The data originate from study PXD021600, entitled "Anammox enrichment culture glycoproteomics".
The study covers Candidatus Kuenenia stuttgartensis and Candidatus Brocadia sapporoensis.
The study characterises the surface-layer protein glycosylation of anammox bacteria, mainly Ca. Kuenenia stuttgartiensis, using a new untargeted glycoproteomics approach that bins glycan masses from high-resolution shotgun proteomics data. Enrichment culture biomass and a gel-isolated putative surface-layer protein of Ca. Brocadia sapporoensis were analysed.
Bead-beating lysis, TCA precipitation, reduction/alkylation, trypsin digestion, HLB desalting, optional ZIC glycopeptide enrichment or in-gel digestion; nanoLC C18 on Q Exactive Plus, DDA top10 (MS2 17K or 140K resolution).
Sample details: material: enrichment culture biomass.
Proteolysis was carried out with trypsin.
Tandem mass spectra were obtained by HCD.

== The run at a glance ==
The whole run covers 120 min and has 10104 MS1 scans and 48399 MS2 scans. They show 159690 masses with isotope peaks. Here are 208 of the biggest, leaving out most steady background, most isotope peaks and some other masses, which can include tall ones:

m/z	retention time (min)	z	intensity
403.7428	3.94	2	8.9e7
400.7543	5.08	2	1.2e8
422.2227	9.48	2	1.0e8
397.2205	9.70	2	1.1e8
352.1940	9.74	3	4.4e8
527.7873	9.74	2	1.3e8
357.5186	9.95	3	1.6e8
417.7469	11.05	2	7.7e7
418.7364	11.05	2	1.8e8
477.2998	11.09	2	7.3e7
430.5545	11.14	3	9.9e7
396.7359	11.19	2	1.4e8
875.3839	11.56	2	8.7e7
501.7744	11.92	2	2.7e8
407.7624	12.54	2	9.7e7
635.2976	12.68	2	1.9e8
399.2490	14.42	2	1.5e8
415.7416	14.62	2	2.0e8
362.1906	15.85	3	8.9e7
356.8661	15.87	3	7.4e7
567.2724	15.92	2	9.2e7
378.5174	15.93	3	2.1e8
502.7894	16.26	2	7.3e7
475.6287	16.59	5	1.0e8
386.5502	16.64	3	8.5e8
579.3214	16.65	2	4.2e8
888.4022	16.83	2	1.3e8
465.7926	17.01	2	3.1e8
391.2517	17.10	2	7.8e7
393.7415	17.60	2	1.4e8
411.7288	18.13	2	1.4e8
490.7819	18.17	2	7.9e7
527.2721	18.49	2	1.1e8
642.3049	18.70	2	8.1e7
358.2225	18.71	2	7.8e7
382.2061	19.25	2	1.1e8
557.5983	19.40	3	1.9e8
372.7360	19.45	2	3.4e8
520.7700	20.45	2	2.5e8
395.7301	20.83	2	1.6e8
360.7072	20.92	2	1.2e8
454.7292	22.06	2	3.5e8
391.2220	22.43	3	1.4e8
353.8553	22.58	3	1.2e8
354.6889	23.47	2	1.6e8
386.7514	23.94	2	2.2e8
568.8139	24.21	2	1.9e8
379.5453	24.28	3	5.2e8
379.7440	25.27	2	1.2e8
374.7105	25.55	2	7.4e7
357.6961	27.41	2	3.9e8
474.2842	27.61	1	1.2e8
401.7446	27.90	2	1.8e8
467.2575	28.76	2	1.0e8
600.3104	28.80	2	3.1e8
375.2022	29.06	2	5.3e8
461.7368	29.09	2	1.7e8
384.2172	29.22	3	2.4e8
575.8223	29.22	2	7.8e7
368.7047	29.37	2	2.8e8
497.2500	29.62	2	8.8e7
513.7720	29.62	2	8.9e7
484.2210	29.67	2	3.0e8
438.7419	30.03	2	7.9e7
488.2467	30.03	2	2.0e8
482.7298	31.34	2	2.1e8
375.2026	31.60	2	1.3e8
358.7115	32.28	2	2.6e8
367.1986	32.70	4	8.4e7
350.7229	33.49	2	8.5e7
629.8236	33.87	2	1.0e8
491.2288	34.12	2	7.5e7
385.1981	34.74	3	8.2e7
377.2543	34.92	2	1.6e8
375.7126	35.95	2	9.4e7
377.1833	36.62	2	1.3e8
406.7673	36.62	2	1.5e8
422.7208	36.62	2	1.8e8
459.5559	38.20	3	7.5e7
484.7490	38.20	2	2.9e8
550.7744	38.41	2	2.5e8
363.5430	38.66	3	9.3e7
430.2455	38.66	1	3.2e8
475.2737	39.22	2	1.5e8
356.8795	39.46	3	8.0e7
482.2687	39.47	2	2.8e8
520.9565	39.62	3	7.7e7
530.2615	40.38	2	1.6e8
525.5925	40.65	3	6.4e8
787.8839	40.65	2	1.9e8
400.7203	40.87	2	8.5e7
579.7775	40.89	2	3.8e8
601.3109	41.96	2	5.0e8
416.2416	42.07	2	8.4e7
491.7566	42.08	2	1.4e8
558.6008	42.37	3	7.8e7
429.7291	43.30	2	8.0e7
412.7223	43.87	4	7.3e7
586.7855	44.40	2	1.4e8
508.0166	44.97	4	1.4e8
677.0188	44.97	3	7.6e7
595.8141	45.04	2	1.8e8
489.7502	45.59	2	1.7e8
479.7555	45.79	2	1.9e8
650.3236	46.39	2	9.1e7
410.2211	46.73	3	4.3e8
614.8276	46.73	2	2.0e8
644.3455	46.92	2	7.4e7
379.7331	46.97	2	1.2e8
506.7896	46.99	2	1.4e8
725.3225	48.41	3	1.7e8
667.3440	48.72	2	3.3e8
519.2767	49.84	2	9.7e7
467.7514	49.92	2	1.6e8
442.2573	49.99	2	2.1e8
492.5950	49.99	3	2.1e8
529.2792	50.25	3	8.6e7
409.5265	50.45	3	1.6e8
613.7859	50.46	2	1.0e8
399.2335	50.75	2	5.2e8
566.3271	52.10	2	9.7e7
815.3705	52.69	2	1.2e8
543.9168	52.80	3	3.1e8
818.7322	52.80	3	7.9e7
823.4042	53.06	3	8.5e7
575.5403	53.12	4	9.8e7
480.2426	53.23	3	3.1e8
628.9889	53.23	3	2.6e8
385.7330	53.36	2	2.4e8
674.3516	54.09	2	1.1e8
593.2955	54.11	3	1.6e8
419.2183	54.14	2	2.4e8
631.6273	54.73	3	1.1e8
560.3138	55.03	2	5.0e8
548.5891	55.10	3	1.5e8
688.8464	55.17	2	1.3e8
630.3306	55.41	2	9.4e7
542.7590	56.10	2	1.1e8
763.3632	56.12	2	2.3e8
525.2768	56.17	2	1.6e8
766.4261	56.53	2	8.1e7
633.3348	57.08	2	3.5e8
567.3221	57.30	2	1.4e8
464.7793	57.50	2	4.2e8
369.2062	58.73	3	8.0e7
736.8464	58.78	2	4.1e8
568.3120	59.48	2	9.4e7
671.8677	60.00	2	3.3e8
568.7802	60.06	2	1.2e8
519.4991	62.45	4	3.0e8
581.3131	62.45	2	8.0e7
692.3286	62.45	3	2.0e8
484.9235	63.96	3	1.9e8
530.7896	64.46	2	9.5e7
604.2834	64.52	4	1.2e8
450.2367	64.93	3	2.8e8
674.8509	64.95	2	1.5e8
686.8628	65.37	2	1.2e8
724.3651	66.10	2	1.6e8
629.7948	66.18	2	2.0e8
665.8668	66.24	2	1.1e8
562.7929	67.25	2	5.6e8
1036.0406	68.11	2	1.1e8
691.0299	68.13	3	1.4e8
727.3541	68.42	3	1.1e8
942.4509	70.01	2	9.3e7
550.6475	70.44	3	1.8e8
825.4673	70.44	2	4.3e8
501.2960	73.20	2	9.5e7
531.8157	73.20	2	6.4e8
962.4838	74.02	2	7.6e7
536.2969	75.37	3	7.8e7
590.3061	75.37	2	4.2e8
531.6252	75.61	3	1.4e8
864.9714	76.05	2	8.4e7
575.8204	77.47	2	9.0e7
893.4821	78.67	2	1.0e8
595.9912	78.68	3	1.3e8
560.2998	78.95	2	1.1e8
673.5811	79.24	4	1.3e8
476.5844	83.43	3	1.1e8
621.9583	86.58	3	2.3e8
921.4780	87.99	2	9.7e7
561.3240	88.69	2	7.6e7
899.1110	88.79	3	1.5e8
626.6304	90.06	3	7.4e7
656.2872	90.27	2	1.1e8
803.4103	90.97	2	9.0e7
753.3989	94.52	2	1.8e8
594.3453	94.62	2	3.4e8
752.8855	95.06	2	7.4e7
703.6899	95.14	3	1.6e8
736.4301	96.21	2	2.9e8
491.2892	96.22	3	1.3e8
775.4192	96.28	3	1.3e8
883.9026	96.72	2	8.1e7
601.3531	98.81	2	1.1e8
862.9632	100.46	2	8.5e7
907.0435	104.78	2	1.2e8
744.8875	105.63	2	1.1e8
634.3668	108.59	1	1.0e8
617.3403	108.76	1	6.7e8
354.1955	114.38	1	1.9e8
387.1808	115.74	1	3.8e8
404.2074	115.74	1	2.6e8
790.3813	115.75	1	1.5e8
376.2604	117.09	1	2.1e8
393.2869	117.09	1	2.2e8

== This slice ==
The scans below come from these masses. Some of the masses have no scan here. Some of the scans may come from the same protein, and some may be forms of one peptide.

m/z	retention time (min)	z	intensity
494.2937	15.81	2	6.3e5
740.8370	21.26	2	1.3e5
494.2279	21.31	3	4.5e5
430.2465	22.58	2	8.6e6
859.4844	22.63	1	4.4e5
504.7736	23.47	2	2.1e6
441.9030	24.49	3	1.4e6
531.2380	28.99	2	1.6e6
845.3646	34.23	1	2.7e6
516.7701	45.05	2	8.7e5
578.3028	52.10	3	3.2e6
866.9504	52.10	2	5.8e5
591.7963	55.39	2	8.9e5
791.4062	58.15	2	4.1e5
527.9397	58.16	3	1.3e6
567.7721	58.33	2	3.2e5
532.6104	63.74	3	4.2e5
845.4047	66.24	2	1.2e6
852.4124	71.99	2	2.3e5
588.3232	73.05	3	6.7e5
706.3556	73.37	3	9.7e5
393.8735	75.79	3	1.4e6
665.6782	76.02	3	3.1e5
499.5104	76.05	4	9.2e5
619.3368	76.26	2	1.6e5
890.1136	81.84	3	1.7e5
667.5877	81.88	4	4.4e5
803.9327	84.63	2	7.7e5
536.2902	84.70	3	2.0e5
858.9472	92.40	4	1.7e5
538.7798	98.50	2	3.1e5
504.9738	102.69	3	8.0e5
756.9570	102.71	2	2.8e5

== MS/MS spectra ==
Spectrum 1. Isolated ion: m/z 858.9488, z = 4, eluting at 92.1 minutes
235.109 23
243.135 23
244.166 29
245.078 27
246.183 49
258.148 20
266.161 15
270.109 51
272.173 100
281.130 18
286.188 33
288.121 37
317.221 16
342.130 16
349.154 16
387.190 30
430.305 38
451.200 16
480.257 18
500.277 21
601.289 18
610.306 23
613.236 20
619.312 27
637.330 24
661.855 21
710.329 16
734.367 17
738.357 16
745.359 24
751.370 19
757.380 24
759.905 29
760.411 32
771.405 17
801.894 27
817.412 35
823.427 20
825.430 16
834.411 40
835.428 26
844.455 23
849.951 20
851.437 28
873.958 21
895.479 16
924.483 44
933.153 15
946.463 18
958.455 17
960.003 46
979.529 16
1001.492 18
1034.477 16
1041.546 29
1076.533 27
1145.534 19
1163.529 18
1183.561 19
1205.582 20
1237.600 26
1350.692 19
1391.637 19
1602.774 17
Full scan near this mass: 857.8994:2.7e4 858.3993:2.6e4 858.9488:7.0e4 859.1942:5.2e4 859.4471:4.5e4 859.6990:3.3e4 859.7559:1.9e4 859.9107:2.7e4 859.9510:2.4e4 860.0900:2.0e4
Fragment assignments:
235.109,internal-YA
243.135,internal-EI
245.078,internal-DE
246.183,y2
258.148,internal-KE
266.161,internal-HK
270.109,b3-H2O
288.121,b3
317.221,y3
349.154,internal-NFS
387.190,b4
430.305,y4
480.257,internal-HKVD
500.277,b5
610.306,b11-H2O(2+)
619.312,b11(2+)
637.330,b6
757.380,b13(2+)
759.905,y13(2+)
760.411,y13(2+) 13C
817.412,y14(2+)
834.411,b15-H2O(2+)
873.958,y15(2+)
924.483,y16(2+)
960.003,y17(2+)
979.529,b9
1001.492,b26(3+)
1041.546,y18(2+)
1237.600,b11
1350.692,b12
Potential peptides:
#1 ASEVIHKVDEEIYATIDKEDRPNFSDLAVK selected as M+1: near certain, 99%

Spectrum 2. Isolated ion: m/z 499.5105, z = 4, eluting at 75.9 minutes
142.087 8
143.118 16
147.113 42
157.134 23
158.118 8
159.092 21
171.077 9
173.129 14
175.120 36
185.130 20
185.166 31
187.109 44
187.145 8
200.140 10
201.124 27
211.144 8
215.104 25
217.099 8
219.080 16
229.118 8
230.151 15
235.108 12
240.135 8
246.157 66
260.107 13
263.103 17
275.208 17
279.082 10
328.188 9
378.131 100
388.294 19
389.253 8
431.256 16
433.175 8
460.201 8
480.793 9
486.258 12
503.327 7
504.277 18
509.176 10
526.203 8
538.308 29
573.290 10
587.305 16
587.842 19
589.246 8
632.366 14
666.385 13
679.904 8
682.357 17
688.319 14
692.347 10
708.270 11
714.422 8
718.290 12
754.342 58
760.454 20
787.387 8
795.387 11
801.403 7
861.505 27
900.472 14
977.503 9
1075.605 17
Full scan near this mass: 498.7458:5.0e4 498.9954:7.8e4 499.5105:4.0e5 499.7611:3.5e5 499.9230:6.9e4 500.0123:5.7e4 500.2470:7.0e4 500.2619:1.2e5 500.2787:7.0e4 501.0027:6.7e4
Fragment assignments:
147.113,y1
235.108,a2
263.103,b2
275.208,y2
328.188,internal-LVD
378.131,b3
388.294,y3
431.256,y7(2+)
480.793,y8(2+)
486.258,internal-KEDI
503.327,y4
509.176,b4
538.308,y9(2+)
587.842,y10(2+)
632.366,y5
679.904,y12(2+)
708.270,b6
760.454,y6
861.505,y7
1075.605,y9
Potential peptides:
#1 FDDMQALVDVTKEDIKK: near certain, 99%

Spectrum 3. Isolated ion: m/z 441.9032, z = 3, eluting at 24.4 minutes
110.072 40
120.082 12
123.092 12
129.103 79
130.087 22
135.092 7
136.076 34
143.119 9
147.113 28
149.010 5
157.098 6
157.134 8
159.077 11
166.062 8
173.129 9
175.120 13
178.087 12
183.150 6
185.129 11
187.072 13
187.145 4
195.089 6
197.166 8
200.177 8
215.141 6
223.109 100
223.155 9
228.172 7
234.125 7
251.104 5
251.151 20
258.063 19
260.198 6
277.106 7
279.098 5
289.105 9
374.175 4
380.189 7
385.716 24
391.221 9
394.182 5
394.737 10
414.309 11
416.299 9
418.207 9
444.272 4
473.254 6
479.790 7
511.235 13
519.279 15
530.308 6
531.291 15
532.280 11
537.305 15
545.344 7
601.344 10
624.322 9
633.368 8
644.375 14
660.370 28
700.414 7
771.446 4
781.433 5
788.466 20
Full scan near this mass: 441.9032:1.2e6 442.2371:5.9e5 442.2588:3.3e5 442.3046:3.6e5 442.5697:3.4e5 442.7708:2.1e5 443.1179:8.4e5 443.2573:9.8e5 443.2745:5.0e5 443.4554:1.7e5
Fragment assignments:
129.103,y1-H2O
130.087,y1-NH3
136.076,immonium Y
147.113,y1
223.109,a2
251.104,b2
394.737,y6(2+)
416.299,y3
444.272,y7(2+)
479.790,y8(2+)
537.305,y9(2+)
545.344,y4
660.370,y5
771.446,y6-NH3
788.466,y6
Potential peptides:
#1 SYDAVKDEIRK: near certain, 99%

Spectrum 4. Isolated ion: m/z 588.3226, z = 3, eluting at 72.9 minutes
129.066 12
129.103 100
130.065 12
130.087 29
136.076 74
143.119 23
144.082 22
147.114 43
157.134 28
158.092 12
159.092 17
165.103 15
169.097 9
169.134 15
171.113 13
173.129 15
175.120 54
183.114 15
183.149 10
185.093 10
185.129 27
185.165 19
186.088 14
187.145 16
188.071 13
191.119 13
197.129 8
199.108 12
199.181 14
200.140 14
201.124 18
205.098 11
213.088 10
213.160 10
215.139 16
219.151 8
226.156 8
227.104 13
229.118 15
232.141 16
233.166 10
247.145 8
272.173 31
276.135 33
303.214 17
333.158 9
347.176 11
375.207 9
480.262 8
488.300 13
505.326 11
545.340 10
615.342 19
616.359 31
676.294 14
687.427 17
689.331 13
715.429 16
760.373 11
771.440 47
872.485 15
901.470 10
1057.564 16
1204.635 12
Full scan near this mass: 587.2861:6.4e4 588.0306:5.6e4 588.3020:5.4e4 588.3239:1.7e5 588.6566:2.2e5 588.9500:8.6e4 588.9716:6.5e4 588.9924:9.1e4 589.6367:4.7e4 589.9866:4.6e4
Fragment assignments:
157.134,a2
158.092,y1-NH3
175.120,y1
185.129,b2
303.214,y2
545.340,y4
771.440,y6
872.485,y7
1057.564,y9
1204.635,y10
Potential peptides:
#1 IAFQVFGQTPELEKR: near certain, 98%

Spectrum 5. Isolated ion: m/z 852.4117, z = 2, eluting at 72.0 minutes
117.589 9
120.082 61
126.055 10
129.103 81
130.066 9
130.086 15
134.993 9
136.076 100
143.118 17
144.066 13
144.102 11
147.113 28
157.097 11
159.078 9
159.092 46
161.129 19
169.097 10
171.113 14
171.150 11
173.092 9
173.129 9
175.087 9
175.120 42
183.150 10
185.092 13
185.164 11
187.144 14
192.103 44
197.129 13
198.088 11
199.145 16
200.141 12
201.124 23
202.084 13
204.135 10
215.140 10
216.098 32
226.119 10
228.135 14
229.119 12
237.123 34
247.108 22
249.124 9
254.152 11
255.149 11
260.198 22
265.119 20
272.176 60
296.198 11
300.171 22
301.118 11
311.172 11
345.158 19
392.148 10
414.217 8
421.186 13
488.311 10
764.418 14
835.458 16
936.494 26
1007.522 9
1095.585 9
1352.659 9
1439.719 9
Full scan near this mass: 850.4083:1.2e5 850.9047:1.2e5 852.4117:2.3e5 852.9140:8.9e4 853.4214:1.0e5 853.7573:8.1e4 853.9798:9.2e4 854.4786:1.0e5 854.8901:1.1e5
Fragment assignments: no assignments
Potential peptides: unassigned

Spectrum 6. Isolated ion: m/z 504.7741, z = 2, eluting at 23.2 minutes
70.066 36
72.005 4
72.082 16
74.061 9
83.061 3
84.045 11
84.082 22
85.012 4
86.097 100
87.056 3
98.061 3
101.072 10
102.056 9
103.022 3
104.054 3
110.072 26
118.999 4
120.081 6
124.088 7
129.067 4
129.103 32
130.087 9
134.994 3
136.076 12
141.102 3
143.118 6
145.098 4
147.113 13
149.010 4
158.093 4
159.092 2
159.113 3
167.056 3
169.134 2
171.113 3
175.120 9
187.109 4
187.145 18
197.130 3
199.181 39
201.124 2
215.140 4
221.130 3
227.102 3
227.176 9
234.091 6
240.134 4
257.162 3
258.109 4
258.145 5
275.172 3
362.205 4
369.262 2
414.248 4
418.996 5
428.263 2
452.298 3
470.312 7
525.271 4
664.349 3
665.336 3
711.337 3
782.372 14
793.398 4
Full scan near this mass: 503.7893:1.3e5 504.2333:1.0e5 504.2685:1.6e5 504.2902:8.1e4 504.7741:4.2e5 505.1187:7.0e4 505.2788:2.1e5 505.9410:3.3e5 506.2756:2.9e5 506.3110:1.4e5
Fragment assignments:
84.045,immonium E-H2O
84.082,immonium K-NH3
86.097,immonium L/I
101.072,immonium Q
102.056,immonium E
129.103,y1-H2O
130.087,y1-NH3
136.076,immonium Y
147.113,y1
199.181,a2
227.176,b2
257.162,y2-H2O
258.109,internal-AGE
258.145,y2-NH3
275.172,y2
362.205,y3
525.271,y4
711.337,y6
782.372,y7
Potential peptides:
#1 LIAGEYSQK: near certain, 99%

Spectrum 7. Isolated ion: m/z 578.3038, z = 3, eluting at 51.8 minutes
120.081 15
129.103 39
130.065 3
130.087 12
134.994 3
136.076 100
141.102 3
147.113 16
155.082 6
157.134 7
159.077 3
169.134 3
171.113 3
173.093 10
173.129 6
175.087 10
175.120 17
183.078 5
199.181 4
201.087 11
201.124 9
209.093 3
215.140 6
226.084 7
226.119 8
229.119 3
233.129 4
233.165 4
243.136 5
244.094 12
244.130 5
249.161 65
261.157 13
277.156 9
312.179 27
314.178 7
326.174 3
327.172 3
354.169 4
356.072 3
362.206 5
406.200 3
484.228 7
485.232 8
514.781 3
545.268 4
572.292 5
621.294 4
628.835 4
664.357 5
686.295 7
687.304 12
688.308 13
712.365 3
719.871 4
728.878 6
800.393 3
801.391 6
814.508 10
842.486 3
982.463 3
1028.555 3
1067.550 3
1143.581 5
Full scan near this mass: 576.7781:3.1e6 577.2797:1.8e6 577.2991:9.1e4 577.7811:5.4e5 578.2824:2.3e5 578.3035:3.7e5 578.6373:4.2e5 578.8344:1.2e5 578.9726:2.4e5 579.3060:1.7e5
Fragment assignments:
129.103,y1-H2O
130.087,y1-NH3
136.076,immonium Y
147.113,y1
173.093,y3-NH3(2+)
183.078,internal-EA-H2O
201.087,internal-EA
201.124,internal-LD-CO
215.140,internal-LT
229.119,internal-LD
243.136,internal-IE
244.130,y2-NH3
249.161,a2
261.157,y2
277.156,b2
362.206,y3
406.200,b3
514.781,y9(2+)
572.292,y10(2+)
621.294,b11-NH3(2+)
628.835,y11(2+)
664.357,y12(2+)
719.871,y13-H2O(2+)
728.878,y13(2+)
842.486,y7
1028.555,y9
1143.581,y10
Potential peptides:
#1 YIEALDADRPNLTNK: near certain, 99%

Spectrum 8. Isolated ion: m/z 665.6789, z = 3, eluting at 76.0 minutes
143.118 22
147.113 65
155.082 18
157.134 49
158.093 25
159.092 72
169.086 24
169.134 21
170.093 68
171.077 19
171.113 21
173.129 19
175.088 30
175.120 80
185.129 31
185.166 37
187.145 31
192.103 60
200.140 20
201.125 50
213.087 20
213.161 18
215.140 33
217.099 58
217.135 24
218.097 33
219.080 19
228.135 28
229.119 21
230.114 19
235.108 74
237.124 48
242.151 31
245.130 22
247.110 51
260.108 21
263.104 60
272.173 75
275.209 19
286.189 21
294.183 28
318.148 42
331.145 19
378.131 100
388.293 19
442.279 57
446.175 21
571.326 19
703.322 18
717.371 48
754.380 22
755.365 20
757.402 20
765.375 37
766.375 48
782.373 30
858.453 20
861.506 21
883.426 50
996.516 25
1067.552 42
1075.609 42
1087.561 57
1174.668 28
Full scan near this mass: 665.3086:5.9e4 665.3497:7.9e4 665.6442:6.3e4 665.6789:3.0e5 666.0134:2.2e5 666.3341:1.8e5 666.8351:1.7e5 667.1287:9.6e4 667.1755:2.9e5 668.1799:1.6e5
Same neutral mass as scan 2, in a different charge state and at about the same time. Shared peaks include scan 2's b2, b3, y1, y2, y3, y7 and y9.
Fragment assignments:
147.113,y1
235.108,a2
263.104,b2
275.209,y2
378.131,b3
388.293,y3
858.453,y15-NH3(2+)
861.506,y7
1075.609,y9
1174.668,y10
Potential peptides:
#1 FDDMQALVDVTKEDIKK: near certain, 99%

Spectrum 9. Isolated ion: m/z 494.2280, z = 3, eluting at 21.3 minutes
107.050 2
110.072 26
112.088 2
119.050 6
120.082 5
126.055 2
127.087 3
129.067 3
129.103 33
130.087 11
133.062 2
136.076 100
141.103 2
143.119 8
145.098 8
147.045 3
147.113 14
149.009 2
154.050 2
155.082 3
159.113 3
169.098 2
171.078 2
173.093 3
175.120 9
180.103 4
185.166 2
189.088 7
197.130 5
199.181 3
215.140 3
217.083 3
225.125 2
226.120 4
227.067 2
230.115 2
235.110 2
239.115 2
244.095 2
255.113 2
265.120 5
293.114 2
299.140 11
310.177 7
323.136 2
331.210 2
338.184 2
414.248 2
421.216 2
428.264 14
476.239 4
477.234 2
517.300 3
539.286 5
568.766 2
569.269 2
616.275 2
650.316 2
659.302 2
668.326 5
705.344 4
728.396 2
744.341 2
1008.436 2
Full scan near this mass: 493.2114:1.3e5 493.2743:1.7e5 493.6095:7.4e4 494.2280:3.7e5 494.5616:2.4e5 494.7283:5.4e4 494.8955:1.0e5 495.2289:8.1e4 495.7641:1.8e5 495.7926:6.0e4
Fragment assignments:
129.103,y1-H2O
130.087,y1-NH3
136.076,immonium Y
147.113,y1
230.115,internal-TQ
265.120,internal-YE-CO
293.114,internal-YE
299.140,a2
310.177,y2
539.286,y4
568.766,y9-H2O(2+)
569.269,y9-H2O(2+) 13C
650.316,y5-H2O
659.302,y10(2+)
668.326,y5
Potential peptides:
#1 YYEDNKETQYK: near certain, 99%

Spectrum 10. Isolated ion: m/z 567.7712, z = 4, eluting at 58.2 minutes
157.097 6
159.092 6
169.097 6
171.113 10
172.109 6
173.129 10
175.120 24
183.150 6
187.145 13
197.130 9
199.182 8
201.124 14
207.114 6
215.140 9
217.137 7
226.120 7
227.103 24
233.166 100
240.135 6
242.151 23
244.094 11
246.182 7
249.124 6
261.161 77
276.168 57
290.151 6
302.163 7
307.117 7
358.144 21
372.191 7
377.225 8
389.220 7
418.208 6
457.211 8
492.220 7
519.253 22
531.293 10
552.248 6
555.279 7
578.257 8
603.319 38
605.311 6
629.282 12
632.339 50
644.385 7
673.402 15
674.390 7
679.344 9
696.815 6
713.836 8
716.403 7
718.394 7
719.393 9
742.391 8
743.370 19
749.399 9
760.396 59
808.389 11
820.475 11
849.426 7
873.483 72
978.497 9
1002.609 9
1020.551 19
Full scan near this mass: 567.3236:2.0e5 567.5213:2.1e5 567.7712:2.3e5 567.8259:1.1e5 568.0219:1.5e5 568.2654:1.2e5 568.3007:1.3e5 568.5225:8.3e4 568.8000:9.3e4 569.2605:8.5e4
Fragment assignments:
226.120,b2-NH3
246.182,y2
302.163,y5(2+)
372.191,b3
377.225,y3
552.248,b10(2+)
603.319,y5
629.282,b12(2+)
716.403,y6
Potential peptides:
#1 NKEYDAHSGTPGYMLPEMVK selected as M+1: very likely, 90%

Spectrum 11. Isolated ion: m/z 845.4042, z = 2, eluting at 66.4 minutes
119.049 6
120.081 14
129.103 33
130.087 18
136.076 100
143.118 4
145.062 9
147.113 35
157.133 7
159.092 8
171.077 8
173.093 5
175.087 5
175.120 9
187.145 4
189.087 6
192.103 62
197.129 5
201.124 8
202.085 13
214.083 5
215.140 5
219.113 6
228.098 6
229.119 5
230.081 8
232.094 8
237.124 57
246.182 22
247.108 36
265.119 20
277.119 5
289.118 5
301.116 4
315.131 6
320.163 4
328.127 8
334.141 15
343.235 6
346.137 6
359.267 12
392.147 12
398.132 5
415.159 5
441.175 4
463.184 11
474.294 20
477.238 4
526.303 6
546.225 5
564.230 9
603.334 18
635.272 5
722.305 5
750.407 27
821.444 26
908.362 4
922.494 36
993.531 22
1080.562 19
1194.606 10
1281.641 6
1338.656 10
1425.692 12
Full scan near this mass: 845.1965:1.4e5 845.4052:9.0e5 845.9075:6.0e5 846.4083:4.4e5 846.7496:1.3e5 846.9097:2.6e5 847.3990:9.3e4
Fragment assignments:
120.081,immonium F
129.103,y1-H2O
130.087,y1-NH3
136.076,immonium Y
145.062,internal-SG
147.113,y1
171.077,internal-TS-H2O
173.093,internal-AT
189.087,internal-TS
201.124,internal-DI-CO
202.085,internal-SN
214.083,internal-SGS-H2O
219.113,internal-AF
229.119,internal-DI
232.094,internal-SGS
237.124,a2
246.182,y2
247.108,b2-H2O
265.119,b2
277.119,internal-FE
289.118,internal-SNS
320.163,internal-TAF
334.141,b3-H2O
346.137,internal-SGSN
359.267,y3
392.147,internal-FED
463.184,internal-AFED
474.294,y4
603.334,y5
750.407,y6
821.444,y7
922.494,y8
993.531,y9
1080.562,y10
1194.606,y11
1281.641,y12
1338.656,y13
1425.692,y14
Potential peptides:
#1 YTSGSNSATAFEDIVK: near certain, 99%

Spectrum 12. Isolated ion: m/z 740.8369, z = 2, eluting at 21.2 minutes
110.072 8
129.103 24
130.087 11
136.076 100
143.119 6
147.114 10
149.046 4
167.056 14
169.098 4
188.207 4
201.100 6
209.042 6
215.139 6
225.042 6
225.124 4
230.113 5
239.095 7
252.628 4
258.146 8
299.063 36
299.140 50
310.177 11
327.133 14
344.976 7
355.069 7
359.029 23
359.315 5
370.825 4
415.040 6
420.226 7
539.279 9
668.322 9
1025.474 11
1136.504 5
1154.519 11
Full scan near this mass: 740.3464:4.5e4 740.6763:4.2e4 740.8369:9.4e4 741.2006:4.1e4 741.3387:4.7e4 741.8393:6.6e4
The same neutral mass as scan 9, in a different charge state and at about the same time. The peaks in common include that scan's y1, y2, y4 and y5.
Fragment assignments:
129.103,y1-H2O
130.087,y1-NH3
136.076,immonium Y
147.114,y1
230.113,internal-TQ
258.146,internal-KE
299.140,a2
310.177,y2
327.133,b2
420.226,y3-H2O
539.279,y4
668.322,y5
1025.474,y8
1136.504,y9-H2O
1154.519,y9
Potential peptides:
#1 YYEDNKETQYK: near certain, 99%

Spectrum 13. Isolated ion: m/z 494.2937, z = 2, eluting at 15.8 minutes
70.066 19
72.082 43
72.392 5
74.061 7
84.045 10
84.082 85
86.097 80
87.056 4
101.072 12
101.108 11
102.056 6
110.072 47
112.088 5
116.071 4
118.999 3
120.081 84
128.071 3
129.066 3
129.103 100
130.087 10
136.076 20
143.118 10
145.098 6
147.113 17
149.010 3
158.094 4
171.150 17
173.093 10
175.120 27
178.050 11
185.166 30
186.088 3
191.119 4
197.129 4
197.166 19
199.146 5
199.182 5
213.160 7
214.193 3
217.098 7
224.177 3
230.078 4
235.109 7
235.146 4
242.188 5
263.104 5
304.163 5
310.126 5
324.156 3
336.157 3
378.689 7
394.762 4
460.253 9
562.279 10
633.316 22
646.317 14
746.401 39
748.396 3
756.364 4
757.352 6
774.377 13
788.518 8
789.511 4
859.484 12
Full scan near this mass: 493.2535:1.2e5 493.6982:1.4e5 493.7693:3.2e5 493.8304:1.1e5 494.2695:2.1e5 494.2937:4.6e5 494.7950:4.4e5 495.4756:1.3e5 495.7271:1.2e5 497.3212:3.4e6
Fragment assignments:
84.045,immonium Q-NH3
84.082,immonium K-NH3
86.097,immonium L/I
101.072,immonium Q
101.108,a1
112.088,immonium R-NH3
158.094,y1-NH3
175.120,y1
214.193,a2
224.177,b2-H2O
242.188,b2
562.279,y5
633.316,y6
746.401,y7
859.484,y8
Potential peptides:
#1 KILAGQMAR: very likely, 90%

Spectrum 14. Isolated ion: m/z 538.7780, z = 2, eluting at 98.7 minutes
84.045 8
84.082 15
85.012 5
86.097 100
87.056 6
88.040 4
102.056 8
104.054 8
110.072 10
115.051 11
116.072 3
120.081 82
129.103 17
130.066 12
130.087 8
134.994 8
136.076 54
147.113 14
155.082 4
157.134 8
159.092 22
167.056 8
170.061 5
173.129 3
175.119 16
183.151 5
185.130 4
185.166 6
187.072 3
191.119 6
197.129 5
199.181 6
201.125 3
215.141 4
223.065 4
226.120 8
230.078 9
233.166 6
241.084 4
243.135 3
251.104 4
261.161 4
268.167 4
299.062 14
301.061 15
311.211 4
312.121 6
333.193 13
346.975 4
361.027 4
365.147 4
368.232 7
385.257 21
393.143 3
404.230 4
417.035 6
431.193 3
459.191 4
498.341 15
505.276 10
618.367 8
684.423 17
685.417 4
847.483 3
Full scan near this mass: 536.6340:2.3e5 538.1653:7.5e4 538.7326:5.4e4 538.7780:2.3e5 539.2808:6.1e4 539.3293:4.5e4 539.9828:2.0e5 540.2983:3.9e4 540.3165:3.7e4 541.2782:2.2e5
Fragment assignments:
84.045,a1
84.082,immonium K-NH3
86.097,immonium L/I
102.056,immonium E
120.081,immonium F
129.103,y1-H2O
130.087,y1-NH3
147.113,y1
159.092,immonium W
197.129,internal-LT-H2O
215.141,internal-LT
233.166,internal-FL-CO
241.084,b2
261.161,internal-FL
312.121,b3
333.193,y2
404.230,y3
431.193,a4
459.191,b4
505.276,y4
618.367,y5
Potential peptides:
#1 (-17.03)-QEAFLTAWK: near certain, 99%

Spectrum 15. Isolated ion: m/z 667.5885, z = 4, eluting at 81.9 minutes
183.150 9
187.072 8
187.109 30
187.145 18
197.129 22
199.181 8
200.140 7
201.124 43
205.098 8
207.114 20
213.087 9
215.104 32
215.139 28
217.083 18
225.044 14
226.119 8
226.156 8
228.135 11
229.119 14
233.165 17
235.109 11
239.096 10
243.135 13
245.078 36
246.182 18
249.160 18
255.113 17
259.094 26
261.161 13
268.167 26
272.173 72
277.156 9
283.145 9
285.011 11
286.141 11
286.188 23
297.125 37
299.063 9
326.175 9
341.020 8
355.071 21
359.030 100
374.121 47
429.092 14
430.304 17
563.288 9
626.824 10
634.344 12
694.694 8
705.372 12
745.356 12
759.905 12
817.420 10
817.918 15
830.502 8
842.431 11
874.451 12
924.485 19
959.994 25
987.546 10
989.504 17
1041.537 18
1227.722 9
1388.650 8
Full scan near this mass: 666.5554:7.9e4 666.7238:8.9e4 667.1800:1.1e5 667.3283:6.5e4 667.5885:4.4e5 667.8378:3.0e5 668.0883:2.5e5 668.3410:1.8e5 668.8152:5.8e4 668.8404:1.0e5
Fragment assignments:
187.109,a2
215.104,b2
246.182,y2
430.304,y4
694.694,y18(3+)
759.905,y13(2+)
817.420,y14(2+)
817.918,y14(2+) 13C
924.485,y16(2+)
959.994,y17(2+)
1041.537,y18(2+)
Potential peptides:
#1 VDEEIYATIDKEDRPNFSDLAVK: very likely, 90%

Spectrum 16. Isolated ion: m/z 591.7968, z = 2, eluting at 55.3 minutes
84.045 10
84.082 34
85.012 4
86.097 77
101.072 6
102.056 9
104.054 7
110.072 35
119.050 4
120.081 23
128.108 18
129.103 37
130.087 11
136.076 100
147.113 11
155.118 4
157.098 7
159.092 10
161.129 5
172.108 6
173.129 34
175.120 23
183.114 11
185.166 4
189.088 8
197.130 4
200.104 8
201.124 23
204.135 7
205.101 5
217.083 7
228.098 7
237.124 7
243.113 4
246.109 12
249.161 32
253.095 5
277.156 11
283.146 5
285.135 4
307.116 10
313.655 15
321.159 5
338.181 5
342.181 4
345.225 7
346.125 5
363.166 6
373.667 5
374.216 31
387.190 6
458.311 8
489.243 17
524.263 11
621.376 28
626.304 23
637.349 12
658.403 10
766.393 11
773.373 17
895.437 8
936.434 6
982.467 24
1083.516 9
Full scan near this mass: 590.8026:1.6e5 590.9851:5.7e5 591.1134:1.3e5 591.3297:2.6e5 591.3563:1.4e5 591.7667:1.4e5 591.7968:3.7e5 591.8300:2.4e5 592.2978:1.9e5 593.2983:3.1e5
Fragment assignments:
84.045,immonium E-H2O
86.097,immonium L/I
102.056,immonium E
136.076,immonium Y
159.092,immonium W
173.129,a2
175.120,y1
183.114,b2-H2O
201.124,b2
321.159,y2-NH3
338.181,y2
346.125,internal-SEE
524.263,y3
637.349,y4
766.393,y5
895.437,y6
982.467,y7
1083.516,y8
Potential peptides:
#1 VTSEELWYR: near certain, 99%

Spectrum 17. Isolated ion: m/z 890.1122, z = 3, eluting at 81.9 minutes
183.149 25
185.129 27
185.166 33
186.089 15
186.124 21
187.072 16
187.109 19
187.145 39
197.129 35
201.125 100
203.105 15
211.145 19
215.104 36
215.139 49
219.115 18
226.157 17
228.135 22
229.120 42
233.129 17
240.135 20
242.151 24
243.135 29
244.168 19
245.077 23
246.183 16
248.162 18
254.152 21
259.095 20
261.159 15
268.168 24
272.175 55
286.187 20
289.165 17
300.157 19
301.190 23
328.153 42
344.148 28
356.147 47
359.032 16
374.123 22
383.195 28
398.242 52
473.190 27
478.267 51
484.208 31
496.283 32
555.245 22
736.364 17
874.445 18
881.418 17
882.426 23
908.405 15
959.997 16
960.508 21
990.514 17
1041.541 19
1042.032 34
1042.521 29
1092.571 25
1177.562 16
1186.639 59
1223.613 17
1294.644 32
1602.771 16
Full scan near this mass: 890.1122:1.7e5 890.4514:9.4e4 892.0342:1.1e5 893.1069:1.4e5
Fragment assignments:
187.109,a2
215.104,b2
246.183,y2
344.148,b3
473.190,b4
959.997,y17(2+)
1041.541,y18(2+)
Potential peptides:
#1 VDEEIYATIDKEDRPNFSDLAVK selected as M+1: likely, 70%
#2 VDEEIYATIDKEDRPN(+0.98)FSDLAVK: long shot, 15%
#3 anything else: long shot, 15%
The 1 Da shift has two readings: isotope or deamidation.

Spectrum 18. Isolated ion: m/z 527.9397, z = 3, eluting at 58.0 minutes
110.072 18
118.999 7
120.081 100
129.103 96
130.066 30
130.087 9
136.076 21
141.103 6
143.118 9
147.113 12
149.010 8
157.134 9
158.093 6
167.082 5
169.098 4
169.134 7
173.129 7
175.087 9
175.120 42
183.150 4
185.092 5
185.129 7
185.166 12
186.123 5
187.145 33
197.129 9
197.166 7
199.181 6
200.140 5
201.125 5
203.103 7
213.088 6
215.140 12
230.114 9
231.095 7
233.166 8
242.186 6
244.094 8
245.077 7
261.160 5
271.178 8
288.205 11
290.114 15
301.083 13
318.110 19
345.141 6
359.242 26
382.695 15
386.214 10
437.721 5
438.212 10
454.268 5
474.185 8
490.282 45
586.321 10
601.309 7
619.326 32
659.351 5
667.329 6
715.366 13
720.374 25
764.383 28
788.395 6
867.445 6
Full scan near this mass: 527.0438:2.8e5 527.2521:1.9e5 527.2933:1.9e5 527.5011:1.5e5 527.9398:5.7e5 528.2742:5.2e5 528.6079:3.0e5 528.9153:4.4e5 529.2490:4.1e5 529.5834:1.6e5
Fragment assignments:
120.081,immonium F
158.093,y1-NH3
175.120,y1
242.186,b2
271.178,y2-NH3
288.205,y2
345.141,internal-TQD
359.242,y3
454.268,b4-NH3
474.185,internal-TQDE
490.282,y4
586.321,b5
601.309,y5-H2O
619.326,y5
715.366,b6
720.374,y6
867.445,y7
Potential peptides:
#1 KITQDEFTEMAIR: near certain, 99%

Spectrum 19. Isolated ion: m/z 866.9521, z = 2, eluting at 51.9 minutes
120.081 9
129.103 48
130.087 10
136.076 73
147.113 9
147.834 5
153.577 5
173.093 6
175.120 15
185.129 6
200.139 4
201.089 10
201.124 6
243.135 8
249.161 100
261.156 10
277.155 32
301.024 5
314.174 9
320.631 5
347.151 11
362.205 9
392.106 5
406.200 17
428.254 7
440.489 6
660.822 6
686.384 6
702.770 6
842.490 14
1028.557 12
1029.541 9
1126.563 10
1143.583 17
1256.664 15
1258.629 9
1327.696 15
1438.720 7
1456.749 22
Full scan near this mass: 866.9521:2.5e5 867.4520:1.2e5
Same neutral mass as scan 7, in a different charge state and at about the same time. The peaks in common include that scan's b2, b3, y1, y2, y3, y7, y9 and y10.
Fragment assignments:
129.103,y1-H2O
130.087,y1-NH3
136.076,immonium Y
147.113,y1
173.093,internal-EA-CO
185.129,internal-AL
201.089,internal-EA
243.135,internal-IE
249.161,a2
261.156,y2
277.155,b2
314.174,internal-IEA
362.205,y3
406.200,b3
686.384,y6
842.490,y7
1028.557,y9
1126.563,b10-H2O
1143.583,y10
1256.664,y11
1258.629,b11
1327.696,y12
1438.720,y13-H2O
1456.749,y13
Potential peptides:
#1 YIEALDADRPNLTNK: near certain, 99%

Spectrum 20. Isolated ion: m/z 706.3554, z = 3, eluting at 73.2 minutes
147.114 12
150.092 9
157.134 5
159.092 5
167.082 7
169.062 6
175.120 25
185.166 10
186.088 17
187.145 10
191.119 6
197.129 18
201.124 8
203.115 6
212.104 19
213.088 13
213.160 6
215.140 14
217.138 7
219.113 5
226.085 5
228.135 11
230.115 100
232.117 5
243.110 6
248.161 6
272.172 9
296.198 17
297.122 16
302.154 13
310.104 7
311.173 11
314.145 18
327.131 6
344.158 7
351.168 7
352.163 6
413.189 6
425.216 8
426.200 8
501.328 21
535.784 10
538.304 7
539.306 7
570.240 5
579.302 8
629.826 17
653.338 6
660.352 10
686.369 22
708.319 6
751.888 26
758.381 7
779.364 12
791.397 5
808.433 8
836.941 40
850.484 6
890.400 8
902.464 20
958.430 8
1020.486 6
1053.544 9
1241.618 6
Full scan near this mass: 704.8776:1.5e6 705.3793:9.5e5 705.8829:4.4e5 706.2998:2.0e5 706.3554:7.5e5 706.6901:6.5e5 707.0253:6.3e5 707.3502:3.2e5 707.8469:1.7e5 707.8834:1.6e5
Fragment assignments:
169.062,b2-NH3
175.120,y1
186.088,b2
297.122,b3-NH3
302.154,internal-MGL
314.145,b3
501.328,y4
535.784,y9(2+)
570.240,internal-PEVED
579.302,y10(2+)
629.826,y11(2+)
686.369,y12(2+)
751.888,y13(2+)
808.433,y14(2+)
836.941,y15(2+)
902.464,y16(2+)
1053.544,y9-NH3
1241.618,y11-NH3
Potential peptides:
#1 ANQMGLMITSPEVEDGLRR: near certain, 99%

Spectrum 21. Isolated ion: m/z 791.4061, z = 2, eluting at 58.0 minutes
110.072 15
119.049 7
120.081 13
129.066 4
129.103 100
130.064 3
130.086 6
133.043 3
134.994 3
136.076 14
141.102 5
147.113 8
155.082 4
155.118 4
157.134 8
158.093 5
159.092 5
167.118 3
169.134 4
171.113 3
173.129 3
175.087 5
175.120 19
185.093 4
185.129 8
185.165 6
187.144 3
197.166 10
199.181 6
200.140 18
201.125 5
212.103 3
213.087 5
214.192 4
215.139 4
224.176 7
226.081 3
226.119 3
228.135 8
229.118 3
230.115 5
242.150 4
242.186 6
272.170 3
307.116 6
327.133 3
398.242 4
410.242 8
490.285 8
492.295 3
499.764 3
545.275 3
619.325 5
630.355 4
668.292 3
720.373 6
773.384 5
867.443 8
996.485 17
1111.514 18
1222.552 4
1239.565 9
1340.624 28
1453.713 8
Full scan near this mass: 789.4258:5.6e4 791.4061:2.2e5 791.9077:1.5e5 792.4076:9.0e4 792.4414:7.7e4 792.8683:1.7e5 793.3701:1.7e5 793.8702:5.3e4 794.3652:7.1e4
Same neutral mass as scan 18, at another charge and at about the same time. The peaks in common include that scan's b2, y1, y4, y5, y6 and y7.
Fragment assignments:
120.081,immonium F
158.093,y1-NH3
175.120,y1
214.192,a2
224.176,b2-H2O
242.186,b2
490.285,y4
619.325,y5
720.373,y6
867.443,y7
996.485,y8
1111.514,y9
1222.552,y10-NH3
1239.565,y10
1340.624,y11
1453.713,y12
Potential peptides:
#1 KITQDEFTEMAIR: near certain, 99%

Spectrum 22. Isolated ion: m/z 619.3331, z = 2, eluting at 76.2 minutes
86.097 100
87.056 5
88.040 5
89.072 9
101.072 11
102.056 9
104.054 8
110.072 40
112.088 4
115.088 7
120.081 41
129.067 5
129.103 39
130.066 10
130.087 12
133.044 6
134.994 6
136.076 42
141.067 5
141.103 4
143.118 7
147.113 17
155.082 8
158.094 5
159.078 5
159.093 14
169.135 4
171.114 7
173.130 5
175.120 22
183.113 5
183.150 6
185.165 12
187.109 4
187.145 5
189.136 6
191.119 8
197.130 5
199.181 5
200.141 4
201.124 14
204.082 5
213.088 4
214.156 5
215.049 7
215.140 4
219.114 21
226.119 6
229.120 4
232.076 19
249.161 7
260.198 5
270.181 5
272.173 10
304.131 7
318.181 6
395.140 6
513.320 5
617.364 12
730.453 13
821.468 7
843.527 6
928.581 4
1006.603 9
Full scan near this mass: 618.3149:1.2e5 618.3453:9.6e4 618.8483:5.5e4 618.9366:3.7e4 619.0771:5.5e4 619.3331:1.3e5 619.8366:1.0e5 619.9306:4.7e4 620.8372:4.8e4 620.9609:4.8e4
Fragment assignments:
86.097,immonium L/I
112.088,immonium R-NH3
133.044,immonium C(cam)
136.076,immonium Y
158.094,y1-NH3
175.120,y1
204.082,a2
232.076,b2
318.181,y2
395.140,b3
617.364,y5
730.453,y6
843.527,y7
1006.603,y8
Potential peptides:
#1 AC(+57.02)YIISVIE(+14.02)R: very likely, 90%

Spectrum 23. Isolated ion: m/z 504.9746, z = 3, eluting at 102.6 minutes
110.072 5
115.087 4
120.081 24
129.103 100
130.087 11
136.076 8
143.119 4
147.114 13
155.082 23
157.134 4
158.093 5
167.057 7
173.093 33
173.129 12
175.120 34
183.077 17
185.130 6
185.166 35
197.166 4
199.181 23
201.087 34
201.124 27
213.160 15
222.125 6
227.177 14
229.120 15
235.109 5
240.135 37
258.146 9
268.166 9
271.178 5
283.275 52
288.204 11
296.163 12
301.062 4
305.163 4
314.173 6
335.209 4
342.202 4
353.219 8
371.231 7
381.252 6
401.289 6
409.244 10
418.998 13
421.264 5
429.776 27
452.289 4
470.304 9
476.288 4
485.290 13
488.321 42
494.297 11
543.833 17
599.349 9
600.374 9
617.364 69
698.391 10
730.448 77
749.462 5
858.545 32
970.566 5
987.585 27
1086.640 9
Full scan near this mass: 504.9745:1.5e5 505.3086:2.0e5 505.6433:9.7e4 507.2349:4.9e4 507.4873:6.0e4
Fragment assignments:
157.134,internal-AL-CO
158.093,y1-NH3
173.093,a2
173.129,internal-SL-CO
175.120,y1
183.077,b2-H2O
185.130,internal-AL
185.166,internal-LV-CO
199.181,internal-LL-CO
201.087,b2
201.124,internal-SL
213.160,internal-LV
227.177,internal-LL
229.120,internal-VE
240.135,internal-EK-H2O
258.146,internal-EK
271.178,y2-NH3
288.204,y2
296.163,b3-H2O
314.173,b3
342.202,internal-LVE
353.219,internal-EKL-H2O
371.231,internal-EKL
401.289,y3
409.244,b4-H2O
421.264,y7-NH3(2+)
429.776,y7(2+)
485.290,y8-H2O(2+)
488.321,y4
494.297,y8(2+)
543.833,y9(2+)
599.349,y5-H2O
600.374,y10(2+)
617.364,y5
730.448,y6
858.545,y7
970.566,y8-NH3
987.585,y8
Potential peptides:
#1 EALLVEKLESLLR: near certain, 99%

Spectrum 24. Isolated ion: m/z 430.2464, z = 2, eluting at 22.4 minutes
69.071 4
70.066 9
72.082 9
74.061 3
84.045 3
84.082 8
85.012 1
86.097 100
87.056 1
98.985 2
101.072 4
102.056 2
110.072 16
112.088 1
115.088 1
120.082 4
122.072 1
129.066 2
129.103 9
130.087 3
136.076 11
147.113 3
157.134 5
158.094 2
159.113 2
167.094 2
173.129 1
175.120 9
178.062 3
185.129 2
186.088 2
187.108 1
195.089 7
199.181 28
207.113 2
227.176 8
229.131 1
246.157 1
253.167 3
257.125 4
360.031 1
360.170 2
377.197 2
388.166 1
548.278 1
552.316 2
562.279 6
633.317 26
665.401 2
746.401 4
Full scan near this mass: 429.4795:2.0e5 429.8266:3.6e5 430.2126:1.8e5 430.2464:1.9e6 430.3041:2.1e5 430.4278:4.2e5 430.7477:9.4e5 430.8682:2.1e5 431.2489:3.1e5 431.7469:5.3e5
Against scan 13, the neutral mass is about 128.09 Da lighter. The peaks in common include that scan's y1, y5, y6 and y7.
Fragment assignments:
84.045,immonium Q-NH3
86.097,immonium L/I
101.072,immonium Q
112.088,immonium R-NH3
129.066,internal-AG
157.134,internal-LA-CO
158.094,y1-NH3
175.120,y1
185.129,internal-LA
186.088,internal-GQ
199.181,a2
227.176,b2
229.131,y2-NH3
246.157,y2
257.125,internal-AGQ
360.170,y3-NH3
377.197,y3
388.166,internal-AGQM
562.279,y5
633.317,y6
746.401,y7
Potential peptides:
#1 ILAGQMAR: near certain, 99%

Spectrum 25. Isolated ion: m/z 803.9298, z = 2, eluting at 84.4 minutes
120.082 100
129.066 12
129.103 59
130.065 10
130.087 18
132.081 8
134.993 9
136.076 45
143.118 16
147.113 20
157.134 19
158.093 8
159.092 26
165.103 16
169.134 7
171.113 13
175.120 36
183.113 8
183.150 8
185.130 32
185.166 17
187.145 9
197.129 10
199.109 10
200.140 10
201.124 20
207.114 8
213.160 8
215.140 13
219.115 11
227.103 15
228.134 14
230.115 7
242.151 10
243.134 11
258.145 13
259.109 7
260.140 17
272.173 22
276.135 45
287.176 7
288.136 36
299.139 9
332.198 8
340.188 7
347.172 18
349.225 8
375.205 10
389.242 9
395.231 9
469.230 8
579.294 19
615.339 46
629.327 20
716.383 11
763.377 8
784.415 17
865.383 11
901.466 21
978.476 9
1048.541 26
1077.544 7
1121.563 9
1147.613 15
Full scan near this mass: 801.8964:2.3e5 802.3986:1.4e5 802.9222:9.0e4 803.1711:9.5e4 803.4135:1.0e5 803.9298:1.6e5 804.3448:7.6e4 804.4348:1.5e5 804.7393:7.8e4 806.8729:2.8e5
Relative to scan 4, this peptide measures about 156.10 Da lighter. Recurring here: scan 4's b2. Moved by the same mass: scan 4's y2 to 147.113 (y1 here), y4 to 389.242 (y3 here), y6 to 615.339 (y5 here), y7 to 716.383 (y6 here), y9 to 901.466 (y8 here).
Fragment assignments:
120.082,immonium F
129.103,y1-H2O
130.087,y1-NH3
147.113,y1
157.134,a2
185.130,b2
258.145,y2-H2O
332.198,b3
340.188,internal-PEL
347.172,internal-AFQ
375.205,internal-FQV
389.242,y3
469.230,internal-PELE
615.339,y5
629.327,y11-H2O(2+)
716.383,y6
901.466,y8
1048.541,y9
1147.613,y10
Potential peptides:
#1 IAFQVFGQTPELEK: near certain, 99%

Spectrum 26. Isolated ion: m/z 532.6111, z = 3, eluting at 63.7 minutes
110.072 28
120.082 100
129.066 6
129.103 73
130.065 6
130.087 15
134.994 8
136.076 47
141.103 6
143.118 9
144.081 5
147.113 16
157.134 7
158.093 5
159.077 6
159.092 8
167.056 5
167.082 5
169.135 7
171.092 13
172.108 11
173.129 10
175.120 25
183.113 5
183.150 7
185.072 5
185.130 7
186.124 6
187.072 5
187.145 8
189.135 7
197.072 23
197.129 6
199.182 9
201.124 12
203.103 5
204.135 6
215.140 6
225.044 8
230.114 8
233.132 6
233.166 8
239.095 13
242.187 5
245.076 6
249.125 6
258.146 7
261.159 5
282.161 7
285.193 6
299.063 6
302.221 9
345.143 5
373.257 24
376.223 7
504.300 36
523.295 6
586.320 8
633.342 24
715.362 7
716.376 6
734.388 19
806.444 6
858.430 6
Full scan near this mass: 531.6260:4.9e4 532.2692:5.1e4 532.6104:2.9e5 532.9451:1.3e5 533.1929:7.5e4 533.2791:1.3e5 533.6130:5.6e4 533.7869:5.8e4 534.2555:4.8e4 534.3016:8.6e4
Against scan 21, the neutral mass is about 14.01 Da heavier. The peaks in common include scan 21's b2. Moved by the same mass: scan 21's y1 to 189.135, y4 to 504.300, y5 to 633.342, y6 to 734.388.
Fragment assignments:
120.082,immonium F
172.108,y1-NH3
189.135,y1
242.187,b2
285.193,y2-NH3
302.221,y2
345.143,internal-TQD
373.257,y3
504.300,y4
586.320,b5
633.342,y5
715.362,b6
716.376,y6-H2O
734.388,y6
Potential peptides:
#1 KITQDEFTEMAIR(+14.02): likely, 80%
#2 anything else: long shot, 20%

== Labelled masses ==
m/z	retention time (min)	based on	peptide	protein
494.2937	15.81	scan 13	KILAGQMAR	ppiD
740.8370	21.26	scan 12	YYEDNKETQYK	ppiD
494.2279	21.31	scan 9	YYEDNKETQYK	ppiD
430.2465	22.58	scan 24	ILAGQMAR	ppiD
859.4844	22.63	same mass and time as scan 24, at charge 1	ILAGQMAR	ppiD
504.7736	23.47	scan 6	LIAGEYSQK	ppiD
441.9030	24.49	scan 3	SYDAVKDEIRK	ppiD
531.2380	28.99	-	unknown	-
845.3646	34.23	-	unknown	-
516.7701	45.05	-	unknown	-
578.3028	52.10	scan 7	YIEALDADRPNLTNK	ppiD
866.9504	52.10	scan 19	YIEALDADRPNLTNK	ppiD
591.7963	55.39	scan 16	VTSEELWYR	ppiD
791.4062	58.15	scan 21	KITQDEFTEMAIR	ppiD
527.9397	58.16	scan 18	KITQDEFTEMAIR	ppiD
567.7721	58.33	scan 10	NKEYDAHSGTPGYMLPEMVK selected as M+1	ppiD
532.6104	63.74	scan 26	KITQDEFTEMAIR(+14.02) (uncertain)	ppiD, if the peptide is right
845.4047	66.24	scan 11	YTSGSNSATAFEDIVK	ppiD
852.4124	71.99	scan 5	unknown	-
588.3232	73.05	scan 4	IAFQVFGQTPELEKR	ppiD
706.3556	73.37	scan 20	ANQMGLMITSPEVEDGLRR	ppiD
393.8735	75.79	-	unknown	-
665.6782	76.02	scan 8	FDDMQALVDVTKEDIKK	ppiD
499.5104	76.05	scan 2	FDDMQALVDVTKEDIKK	ppiD
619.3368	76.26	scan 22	AC(+57.02)YIISVIE(+14.02)R	ppiD
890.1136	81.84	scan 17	VDEEIYATIDKEDRPNFSDLAVK selected as M+1 (uncertain)	ppiD
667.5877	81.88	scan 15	VDEEIYATIDKEDRPNFSDLAVK	ppiD
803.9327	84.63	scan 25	IAFQVFGQTPELEK	ppiD
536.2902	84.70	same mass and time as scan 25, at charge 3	IAFQVFGQTPELEK	ppiD
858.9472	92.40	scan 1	ASEVIHKVDEEIYATIDKEDRPNFSDLAVK selected as M+1	ppiD
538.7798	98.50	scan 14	(-17.03)-QEAFLTAWK	ppiD
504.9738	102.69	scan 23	EALLVEKLESLLR	ppiD
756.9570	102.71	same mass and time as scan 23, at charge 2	EALLVEKLESLLR	ppiD

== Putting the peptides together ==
- Scans 1, 2, 3, 4, 6, 7, 8, 9, 10, 11, 12, 13, 14, 15, 16, 17, 18, 19, 20, 21, 22, 23, 24 and 25: 19 peptides of Peptidyl-prolyl cis-trans isomerase ppiD (ppiD, Q1Q206, Kuenenia stuttgartiensis). These scans cover residues 47-59, 86-119, 142-154, 159-167, 207-226, 234-261, 298-316, 319-348, 446-470, 493-507, 527-536 and 560-568 of its 582 residues. Scan 26 may belong here too.